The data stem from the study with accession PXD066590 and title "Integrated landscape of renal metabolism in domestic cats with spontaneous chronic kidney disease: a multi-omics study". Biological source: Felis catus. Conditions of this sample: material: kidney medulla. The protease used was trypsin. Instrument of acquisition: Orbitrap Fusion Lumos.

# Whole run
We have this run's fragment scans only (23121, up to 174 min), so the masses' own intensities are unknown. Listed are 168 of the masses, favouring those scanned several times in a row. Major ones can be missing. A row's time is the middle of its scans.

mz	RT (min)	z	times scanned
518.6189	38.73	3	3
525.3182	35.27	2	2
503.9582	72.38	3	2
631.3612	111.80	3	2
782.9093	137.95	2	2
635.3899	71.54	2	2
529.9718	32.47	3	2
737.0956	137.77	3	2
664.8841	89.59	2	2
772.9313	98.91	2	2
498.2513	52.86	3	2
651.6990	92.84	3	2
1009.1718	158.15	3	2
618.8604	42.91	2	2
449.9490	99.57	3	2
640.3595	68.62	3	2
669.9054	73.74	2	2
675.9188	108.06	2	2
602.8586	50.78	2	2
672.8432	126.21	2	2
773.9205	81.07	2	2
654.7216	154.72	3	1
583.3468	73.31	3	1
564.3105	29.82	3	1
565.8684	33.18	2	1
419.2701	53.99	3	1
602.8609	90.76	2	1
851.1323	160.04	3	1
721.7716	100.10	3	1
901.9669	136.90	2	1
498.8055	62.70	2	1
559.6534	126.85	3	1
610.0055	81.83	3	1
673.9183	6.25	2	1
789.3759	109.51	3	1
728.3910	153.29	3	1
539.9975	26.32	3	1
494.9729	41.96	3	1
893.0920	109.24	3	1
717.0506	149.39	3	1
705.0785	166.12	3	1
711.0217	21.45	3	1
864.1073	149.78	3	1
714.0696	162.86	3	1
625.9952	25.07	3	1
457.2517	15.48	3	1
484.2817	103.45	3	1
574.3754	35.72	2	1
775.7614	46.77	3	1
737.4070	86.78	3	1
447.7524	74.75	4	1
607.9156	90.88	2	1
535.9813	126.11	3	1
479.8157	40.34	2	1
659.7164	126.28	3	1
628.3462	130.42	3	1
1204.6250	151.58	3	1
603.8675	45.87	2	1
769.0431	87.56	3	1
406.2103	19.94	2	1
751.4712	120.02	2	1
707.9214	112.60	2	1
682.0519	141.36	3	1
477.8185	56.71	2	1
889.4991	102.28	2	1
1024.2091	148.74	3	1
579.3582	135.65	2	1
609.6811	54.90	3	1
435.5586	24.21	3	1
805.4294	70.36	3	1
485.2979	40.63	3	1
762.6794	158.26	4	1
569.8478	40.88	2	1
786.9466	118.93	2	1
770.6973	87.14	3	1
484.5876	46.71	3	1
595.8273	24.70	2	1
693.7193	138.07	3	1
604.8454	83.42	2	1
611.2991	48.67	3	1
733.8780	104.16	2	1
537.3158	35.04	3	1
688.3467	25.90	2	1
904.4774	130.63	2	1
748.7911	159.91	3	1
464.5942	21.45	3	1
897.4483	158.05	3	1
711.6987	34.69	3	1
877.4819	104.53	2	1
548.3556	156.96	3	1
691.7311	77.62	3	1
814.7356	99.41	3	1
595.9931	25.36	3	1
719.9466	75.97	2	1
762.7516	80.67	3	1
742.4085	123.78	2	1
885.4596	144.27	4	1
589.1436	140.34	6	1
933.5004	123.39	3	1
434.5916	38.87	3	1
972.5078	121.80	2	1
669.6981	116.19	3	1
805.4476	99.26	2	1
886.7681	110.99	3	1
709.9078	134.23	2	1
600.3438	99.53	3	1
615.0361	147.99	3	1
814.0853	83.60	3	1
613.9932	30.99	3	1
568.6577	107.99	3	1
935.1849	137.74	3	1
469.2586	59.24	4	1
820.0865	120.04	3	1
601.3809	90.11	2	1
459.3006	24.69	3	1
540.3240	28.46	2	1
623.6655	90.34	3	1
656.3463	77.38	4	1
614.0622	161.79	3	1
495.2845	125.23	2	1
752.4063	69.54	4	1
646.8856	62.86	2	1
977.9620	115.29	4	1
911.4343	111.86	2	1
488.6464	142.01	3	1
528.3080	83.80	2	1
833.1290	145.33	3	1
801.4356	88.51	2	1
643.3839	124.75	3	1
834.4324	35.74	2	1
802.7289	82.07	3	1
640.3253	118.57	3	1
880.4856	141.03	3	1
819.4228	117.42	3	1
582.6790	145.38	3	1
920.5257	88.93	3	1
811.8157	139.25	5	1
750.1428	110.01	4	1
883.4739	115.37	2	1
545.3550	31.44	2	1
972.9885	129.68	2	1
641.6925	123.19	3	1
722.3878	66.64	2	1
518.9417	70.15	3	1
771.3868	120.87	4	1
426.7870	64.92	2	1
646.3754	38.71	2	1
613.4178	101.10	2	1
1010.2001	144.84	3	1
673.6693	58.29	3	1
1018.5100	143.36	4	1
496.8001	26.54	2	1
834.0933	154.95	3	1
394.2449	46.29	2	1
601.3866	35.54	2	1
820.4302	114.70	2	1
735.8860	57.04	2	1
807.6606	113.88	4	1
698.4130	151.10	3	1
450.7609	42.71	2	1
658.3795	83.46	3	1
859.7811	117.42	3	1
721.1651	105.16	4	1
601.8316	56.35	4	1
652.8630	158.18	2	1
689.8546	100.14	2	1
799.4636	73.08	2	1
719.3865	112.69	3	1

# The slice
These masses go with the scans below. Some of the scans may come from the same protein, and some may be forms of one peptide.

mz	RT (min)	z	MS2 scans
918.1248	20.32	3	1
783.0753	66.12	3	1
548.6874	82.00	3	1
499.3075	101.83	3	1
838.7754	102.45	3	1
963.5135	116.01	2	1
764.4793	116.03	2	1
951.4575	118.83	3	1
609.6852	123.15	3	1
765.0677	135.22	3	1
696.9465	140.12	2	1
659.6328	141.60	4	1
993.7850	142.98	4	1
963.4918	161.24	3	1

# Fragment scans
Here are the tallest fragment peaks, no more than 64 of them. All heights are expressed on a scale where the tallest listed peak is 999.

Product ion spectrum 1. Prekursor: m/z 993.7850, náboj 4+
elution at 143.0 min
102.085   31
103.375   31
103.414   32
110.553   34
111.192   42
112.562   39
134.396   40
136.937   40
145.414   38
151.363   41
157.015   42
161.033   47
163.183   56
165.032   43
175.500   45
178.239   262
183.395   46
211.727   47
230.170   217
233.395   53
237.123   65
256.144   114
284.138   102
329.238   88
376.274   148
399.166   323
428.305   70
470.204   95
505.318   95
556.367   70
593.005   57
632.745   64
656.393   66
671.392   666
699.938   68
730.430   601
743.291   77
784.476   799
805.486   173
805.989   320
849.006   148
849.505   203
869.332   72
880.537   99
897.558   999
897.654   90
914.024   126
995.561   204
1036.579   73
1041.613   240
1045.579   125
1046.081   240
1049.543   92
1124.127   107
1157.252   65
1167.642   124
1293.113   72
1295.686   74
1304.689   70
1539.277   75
Peak labels:
376.274	y1
505.318	y2
730.430	y4
1041.613	y7
699.938	y8++
805.486	y10++
849.006	y11++
1045.579	y14++
329.238	b1
428.305	b2
556.367	b3
671.392	b4
784.476	b5
897.558	b6
1036.579	y14-H2O++
880.537	b6-NH3
256.144	PW-CO internal
284.138	PW internal
399.166	PWD internal
470.204	PWDA internal
656.393	SPNK(tmt) internal
230.170	intact tag
805.989	y10++ M+1
849.505	y11++ M+1
1046.081	y14++ M+1
Likeliest peptide: (tmt)-VVQDLIPWDAGTDSGVTYESPNK(tmt)PTIPQEK(tmt) (0.90)
From: Spondin-1 (SPON1, A0ABI7XIF1)

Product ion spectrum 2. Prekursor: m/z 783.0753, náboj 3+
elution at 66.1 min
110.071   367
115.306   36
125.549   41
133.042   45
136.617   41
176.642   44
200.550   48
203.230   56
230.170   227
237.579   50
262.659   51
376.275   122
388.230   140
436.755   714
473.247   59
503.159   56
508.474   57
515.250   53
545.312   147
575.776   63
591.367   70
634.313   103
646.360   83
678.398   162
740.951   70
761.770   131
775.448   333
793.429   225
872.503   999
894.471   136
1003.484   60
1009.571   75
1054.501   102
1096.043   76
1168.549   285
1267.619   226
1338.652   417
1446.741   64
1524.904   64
Peak labels:
376.275	y1
591.367	y3
678.398	y4
775.448	y5
388.230	y5++
872.503	y6
436.755	y6++
1009.571	y7
545.312	b3
646.360	b4
793.429	b5
894.471	b6
1054.501	b7
1168.549	b8
1267.619	b9
1338.652	b10
110.071	Imm-H
133.042	Imm-C(cam)
230.170	intact tag
Likeliest peptide: (tmt)-LSDTFTC(cam)NVAHPPSNTK(tmt) (0.99)
From: a variant or close relative of Ig-like domain-containing protein (A0ABI7Y1J8)

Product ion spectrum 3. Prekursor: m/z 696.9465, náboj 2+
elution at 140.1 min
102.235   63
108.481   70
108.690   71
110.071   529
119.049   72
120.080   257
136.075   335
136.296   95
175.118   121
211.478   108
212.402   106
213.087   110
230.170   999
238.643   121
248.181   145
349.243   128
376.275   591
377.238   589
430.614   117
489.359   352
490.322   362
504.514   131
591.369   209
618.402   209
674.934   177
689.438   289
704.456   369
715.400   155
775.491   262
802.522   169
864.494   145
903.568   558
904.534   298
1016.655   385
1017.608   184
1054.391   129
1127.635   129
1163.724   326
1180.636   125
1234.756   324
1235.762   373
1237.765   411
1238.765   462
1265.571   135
Peak labels:
376.275	y1
489.359	y2
618.402	y3
689.438	y4
802.522	y5
903.568	y6
1016.655	y7
377.238	b1
490.322	b2
591.369	b3
704.456	b4
775.491	b5
904.534	b6
1017.608	b7
349.243	a1
120.080	Imm-F
230.170	intact tag
Likeliest peptide: (tmt)-FITLAELK(tmt) (0.99)
From: Thymocyte nuclear protein 1 (THYN1, A0ABI7XBA0)

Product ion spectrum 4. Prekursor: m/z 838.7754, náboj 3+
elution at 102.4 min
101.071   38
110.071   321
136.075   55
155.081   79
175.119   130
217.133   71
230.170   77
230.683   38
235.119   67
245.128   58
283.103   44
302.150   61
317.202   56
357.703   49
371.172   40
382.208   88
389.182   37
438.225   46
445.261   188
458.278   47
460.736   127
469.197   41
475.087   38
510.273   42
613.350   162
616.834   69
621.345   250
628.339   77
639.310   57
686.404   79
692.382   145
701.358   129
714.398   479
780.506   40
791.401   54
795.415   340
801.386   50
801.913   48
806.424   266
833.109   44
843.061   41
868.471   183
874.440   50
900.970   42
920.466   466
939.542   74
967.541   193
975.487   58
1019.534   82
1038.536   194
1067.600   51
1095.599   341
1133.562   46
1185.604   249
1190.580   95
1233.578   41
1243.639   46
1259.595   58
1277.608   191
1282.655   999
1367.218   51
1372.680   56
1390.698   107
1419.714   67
Peak labels:
175.119	y1
795.415	y7
1038.536	y10
1185.604	y11
1282.655	y12
1419.714	y13
900.970	y17++
317.202	b1
445.261	b2
613.350	b4
714.398	b5
868.471	b7
967.541	b8
1095.599	b9
616.834	b10++
701.358	y13-H2O++
801.913	b14-H2O++
686.404	a5
939.542	a8
1067.600	a9
155.081	PG internal
217.133	PF-CO internal
235.119	HP internal
245.128	PF internal
302.150	PFG internal
382.208	PGVQ internal
389.182	PFGS internal
101.071	Imm-Q
110.071	Imm-H
136.075	Imm-Y
230.170	intact tag
Likeliest peptide: (tmt)-SQPATPGVQHPFGSVPFGYGVR (0.99)
From: Cytochrome P450 family 27 subfamily A member 1 (CYP27A1, A0ABI7YWZ8)

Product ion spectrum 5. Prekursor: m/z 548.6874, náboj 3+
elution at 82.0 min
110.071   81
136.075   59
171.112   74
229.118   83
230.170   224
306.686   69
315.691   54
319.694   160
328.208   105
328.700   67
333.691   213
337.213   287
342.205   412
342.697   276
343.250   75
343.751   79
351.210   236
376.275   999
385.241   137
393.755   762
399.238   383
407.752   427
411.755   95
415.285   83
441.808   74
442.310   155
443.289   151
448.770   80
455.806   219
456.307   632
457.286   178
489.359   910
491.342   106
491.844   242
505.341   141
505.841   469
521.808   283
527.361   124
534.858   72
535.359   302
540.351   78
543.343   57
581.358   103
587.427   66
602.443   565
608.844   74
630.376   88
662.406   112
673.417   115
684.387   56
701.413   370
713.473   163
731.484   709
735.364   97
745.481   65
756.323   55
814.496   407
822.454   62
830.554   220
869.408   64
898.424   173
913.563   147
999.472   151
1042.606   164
Peak labels:
376.275	y1
489.359	y2
602.443	y3
731.484	y4
830.554	y5
343.250	b1
457.286	b2
701.413	b4
814.496	b5
913.563	b6
1042.606	b7
713.473	y4-H2O
684.387	b4-NH3
230.170	intact tag
Likeliest peptide: (tmt)-LNMILVQ(deam)ILK(tmt) (0.99)
From: Importin N-terminal domain-containing protein (XPO1, A0ABI7VS72)

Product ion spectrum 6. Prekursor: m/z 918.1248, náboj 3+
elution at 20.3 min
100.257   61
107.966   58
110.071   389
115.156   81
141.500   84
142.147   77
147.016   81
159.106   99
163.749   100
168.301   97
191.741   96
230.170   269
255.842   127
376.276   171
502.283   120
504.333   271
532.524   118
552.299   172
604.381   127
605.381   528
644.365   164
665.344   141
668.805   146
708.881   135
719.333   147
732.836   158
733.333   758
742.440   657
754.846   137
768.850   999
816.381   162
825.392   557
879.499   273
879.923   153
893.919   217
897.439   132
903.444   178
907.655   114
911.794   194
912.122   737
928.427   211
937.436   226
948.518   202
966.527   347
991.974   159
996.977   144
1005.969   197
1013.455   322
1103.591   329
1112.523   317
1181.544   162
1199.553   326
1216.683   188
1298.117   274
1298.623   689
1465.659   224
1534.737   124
Peak labels:
376.276	y1
504.333	y2
605.381	y3
742.440	y4
879.499	y5
966.527	y6
1103.591	y7
552.299	y7++
1216.683	y8
644.365	y9++
708.881	y10++
502.283	b3
665.344	b4
1013.455	b7
1112.523	b8
1199.553	b9
668.805	b10++
1465.659	b11
733.333	b11++
768.850	b12++
825.392	b13++
893.919	b14++
937.436	b15++
1005.969	b16++
948.518	y6-H2O
1181.544	b9-H2O
816.381	b13-H2O++
928.427	b15-H2O++
912.122	precursor-H2O+++
110.071	Imm-H
230.170	intact tag
Likeliest peptide: (tmt)-GNTYTC(cam)SVSHEALHSHHTQK(tmt) (0.99)
From: Ig-like domain-containing protein (A0ABI7Y1J8)

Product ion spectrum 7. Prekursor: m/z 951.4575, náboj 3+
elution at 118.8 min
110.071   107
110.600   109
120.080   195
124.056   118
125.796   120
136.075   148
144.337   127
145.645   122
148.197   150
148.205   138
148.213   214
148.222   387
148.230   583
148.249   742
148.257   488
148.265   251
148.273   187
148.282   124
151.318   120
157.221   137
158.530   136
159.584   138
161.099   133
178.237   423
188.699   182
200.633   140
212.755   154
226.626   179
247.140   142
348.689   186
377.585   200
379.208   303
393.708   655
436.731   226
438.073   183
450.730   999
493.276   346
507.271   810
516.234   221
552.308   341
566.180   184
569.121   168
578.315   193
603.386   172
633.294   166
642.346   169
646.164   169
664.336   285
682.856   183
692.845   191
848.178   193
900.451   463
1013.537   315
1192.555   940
Peak labels:
379.208	y3
1192.555	y11
552.308	b3
393.708	b5++
900.451	b6
450.730	b6++
1013.537	b7
507.271	b7++
664.336	b9++
692.845	b10++
110.071	Imm-H
120.080	Imm-F
136.075	Imm-Y
Likeliest peptide: (tmt)-GQHYANIWQGEFPVTNTGEDGFR (0.90)
From: Sulfatase-modifying factor enzyme-like domain-containing protein (SUMF1, A0ABI7W518)

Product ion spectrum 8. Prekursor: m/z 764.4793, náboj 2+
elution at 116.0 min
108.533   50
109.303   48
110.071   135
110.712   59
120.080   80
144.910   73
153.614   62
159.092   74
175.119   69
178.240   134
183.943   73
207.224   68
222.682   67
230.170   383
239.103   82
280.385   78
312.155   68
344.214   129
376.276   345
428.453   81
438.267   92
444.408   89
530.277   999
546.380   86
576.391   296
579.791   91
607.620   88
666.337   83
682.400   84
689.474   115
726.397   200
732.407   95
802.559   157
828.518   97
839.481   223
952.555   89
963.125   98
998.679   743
Peak labels:
376.276	y1
576.391	y3
689.474	y4
802.559	y5
998.679	y7
344.214	b1
530.277	b3
726.397	b5
839.481	b6
312.155	DPV internal
230.170	intact tag
Likeliest peptide: (tmt)-NADPVLISLK(tmt) (0.99)
From: Coronin (A0ABI8A3Z4)

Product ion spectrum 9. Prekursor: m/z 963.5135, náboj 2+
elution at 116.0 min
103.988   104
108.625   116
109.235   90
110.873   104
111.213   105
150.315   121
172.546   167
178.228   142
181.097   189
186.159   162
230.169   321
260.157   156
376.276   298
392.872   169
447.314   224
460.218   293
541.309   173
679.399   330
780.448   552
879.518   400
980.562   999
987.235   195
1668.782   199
Peak labels: none made
Likeliest peptide: no peptide assigned

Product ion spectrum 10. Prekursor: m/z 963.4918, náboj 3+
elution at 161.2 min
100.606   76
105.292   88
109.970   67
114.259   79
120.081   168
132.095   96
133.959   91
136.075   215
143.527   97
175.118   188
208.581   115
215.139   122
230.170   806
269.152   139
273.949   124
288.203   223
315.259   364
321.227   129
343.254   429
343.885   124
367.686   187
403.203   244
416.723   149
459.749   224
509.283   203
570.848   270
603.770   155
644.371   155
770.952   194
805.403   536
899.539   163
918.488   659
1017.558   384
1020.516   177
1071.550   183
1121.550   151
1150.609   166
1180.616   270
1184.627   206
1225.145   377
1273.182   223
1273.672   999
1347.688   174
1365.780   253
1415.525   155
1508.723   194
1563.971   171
Peak labels:
175.118	y1
288.203	y2
644.371	y5
1020.516	y8
1121.550	y9
1508.723	y13
805.403	b6
918.488	b7
1017.558	b8
1180.616	b9
120.081	Imm-F
136.075	Imm-Y
230.170	intact tag
Likeliest peptide: (tmt)-N(deam)GQGFALVYSITAQSTFNDLQDLR (0.75)
From: small monomeric GTPase (RAP1B, A0ABI7WVY0), if the peptide is right

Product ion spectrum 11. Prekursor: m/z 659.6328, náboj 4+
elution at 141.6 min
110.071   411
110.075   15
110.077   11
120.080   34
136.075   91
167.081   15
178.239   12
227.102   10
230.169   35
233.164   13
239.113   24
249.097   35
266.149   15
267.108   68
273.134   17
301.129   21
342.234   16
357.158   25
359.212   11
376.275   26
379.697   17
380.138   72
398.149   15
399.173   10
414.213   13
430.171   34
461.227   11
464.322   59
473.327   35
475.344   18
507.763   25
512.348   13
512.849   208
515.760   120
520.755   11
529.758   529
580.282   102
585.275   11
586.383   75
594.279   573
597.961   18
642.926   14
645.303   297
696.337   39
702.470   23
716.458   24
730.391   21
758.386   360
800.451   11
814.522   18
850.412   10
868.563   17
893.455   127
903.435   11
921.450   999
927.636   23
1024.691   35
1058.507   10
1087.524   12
Peak labels:
376.275	y1
473.327	y2
927.636	y4
464.322	y4++
1024.691	y5
512.849	y5++
342.234	y5+++
586.383	y6++
642.926	y7++
716.458	y8++
357.158	b3
696.337	b6
850.412	b8
921.450	b9
903.435	b9-H2O
1087.524	b11-H2O
893.455	a9
120.080	Imm-F
230.169	intact tag
Likeliest peptide: C(cam)PVPEIPGAPSVFIFPPK(tmt)PK(tmt) (0.99)
From: a variant or close relative of Ig-like domain-containing protein (A0ABI7Y1J8)

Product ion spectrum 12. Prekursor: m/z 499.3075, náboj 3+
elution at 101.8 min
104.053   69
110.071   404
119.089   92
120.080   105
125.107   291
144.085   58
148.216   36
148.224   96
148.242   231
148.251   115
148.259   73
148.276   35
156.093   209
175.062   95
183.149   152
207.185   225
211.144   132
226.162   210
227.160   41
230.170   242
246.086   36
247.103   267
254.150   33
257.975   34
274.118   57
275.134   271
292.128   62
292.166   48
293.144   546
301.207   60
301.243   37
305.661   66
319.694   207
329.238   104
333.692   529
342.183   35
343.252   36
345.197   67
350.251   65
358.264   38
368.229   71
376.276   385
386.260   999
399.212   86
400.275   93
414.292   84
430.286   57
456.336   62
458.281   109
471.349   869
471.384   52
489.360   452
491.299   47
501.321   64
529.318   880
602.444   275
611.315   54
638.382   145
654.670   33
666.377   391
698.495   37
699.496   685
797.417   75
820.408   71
Peak labels:
376.276	y1
489.360	y2
602.444	y3
699.496	y4
350.251	y4++
345.197	b1
458.281	b2
529.318	b3
666.377	b4
333.692	b4++
797.417	b5
399.212	b5++
358.264	y1-H2O
471.349	y2-H2O
430.286	a2
501.321	a3
638.382	a4
342.183	MPL internal
104.053	Imm-M
110.071	Imm-H
230.170	intact tag
Likeliest peptide: (tmt)-DLAHMPLLK(tmt) (0.99)
From: Cytochrome P450 family 27 subfamily A member 1 (CYP27A1, A0ABI7YWZ8)

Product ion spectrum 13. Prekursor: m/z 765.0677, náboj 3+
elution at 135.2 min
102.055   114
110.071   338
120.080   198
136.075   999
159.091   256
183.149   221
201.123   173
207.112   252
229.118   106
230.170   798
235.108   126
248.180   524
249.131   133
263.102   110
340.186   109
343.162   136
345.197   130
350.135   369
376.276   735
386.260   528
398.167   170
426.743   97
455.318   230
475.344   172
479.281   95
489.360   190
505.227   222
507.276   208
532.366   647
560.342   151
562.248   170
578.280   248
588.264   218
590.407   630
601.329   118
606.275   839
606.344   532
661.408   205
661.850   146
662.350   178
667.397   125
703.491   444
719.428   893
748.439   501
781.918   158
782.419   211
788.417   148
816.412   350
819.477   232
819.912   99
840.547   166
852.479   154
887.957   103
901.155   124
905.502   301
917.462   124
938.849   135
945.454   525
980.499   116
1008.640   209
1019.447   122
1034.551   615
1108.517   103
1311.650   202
Peak labels:
376.276	y1
475.344	y2
532.366	y3
661.408	y4
748.439	y5
819.477	y6
507.276	b2
606.344	b3
719.428	b4
905.502	b5
1034.551	b6
1311.650	b9
479.281	a2
350.135	EYG internal
102.055	Imm-E
136.075	Imm-Y
159.091	Imm-W
230.170	intact tag
Likeliest peptide: (tmt)-NYVLWEYGGYASEGVK(tmt) (0.99)
From: Spondin-1 (SPON1, A0ABI7XIF1)

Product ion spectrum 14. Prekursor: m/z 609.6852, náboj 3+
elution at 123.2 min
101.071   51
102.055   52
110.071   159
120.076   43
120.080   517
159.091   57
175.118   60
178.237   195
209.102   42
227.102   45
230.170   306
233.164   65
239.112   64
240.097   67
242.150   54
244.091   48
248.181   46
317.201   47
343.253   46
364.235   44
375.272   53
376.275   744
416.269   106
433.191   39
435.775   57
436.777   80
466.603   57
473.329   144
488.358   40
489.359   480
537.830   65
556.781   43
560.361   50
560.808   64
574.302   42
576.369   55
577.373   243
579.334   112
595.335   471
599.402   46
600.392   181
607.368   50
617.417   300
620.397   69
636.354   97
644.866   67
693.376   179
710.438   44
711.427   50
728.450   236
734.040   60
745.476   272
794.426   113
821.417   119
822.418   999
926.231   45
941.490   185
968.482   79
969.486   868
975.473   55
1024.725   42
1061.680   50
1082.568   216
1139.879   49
Peak labels:
376.275	y1
489.359	y2
617.417	y3
745.476	y4
317.201	b1
416.269	b2
579.334	b3
636.354	b4
693.376	b5
822.418	b6
969.486	b7
1082.568	b8
600.392	y3-NH3
728.450	y4-NH3
794.426	a6
941.490	a7
242.150	IQ internal
244.091	GGE internal
101.071	Imm-Q
102.055	Imm-E
120.080	Imm-F
230.170	intact tag
Likeliest peptide: (tmt)-SVYGGEFIQQLK(tmt) (0.99)
From: Regulation of nuclear pre-mRNA domain-containing protein (RPRD1B, A0ABI7Y3L7)

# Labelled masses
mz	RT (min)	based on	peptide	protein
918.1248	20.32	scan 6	(tmt)-GNTYTC(cam)SVSHEALHSHHTQK(tmt)	Ig-like domain-containing protein (A0ABI7Y1J8)
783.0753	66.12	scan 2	(tmt)-LSDTFTC(cam)NVAHPPSNTK(tmt)	a variant or close relative of Ig-like domain-containing protein (A0ABI7Y1J8)
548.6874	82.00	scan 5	(tmt)-LNMILVQ(deam)ILK(tmt)	XPO1
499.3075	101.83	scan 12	(tmt)-DLAHMPLLK(tmt)	CYP27A1
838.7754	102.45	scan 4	(tmt)-SQPATPGVQHPFGSVPFGYGVR	CYP27A1
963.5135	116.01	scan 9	unlabelled	-
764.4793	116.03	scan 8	(tmt)-NADPVLISLK(tmt)	Coronin (A0ABI8A3Z4)
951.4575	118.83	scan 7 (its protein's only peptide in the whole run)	(tmt)-GQHYANIWQGEFPVTNTGEDGFR	SUMF1 (rests on one peptide)
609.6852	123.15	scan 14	(tmt)-SVYGGEFIQQLK(tmt)	RPRD1B
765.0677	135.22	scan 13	(tmt)-NYVLWEYGGYASEGVK(tmt)	SPON1
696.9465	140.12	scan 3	(tmt)-FITLAELK(tmt)	THYN1
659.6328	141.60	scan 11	C(cam)PVPEIPGAPSVFIFPPK(tmt)PK(tmt)	a variant or close relative of Ig-like domain-containing protein (A0ABI7Y1J8)
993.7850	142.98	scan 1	(tmt)-VVQDLIPWDAGTDSGVTYESPNK(tmt)PTIPQEK(tmt)	SPON1
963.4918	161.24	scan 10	(tmt)-N(deam)GQGFALVYSITAQSTFNDLQDLR (uncertain)	RAP1B, if the peptide is right

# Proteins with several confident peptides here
- Scans 1 and 13: 2 peptides of Spondin-1 (SPON1, A0ABI7XIF1). These scans cover residues 242-257 and 346-375 of its 807 residues.
- Scans 2, 6 and 11: 3 peptides of Ig-like domain-containing protein (A0ABI7Y1J8) or of its close relatives.
- Scans 4 and 12: 2 peptides of Cytochrome P450 family 27 subfamily A member 1 (CYP27A1, A0ABI7YWZ8). These scans cover residues 382-390 and 457-478 of its 548 residues.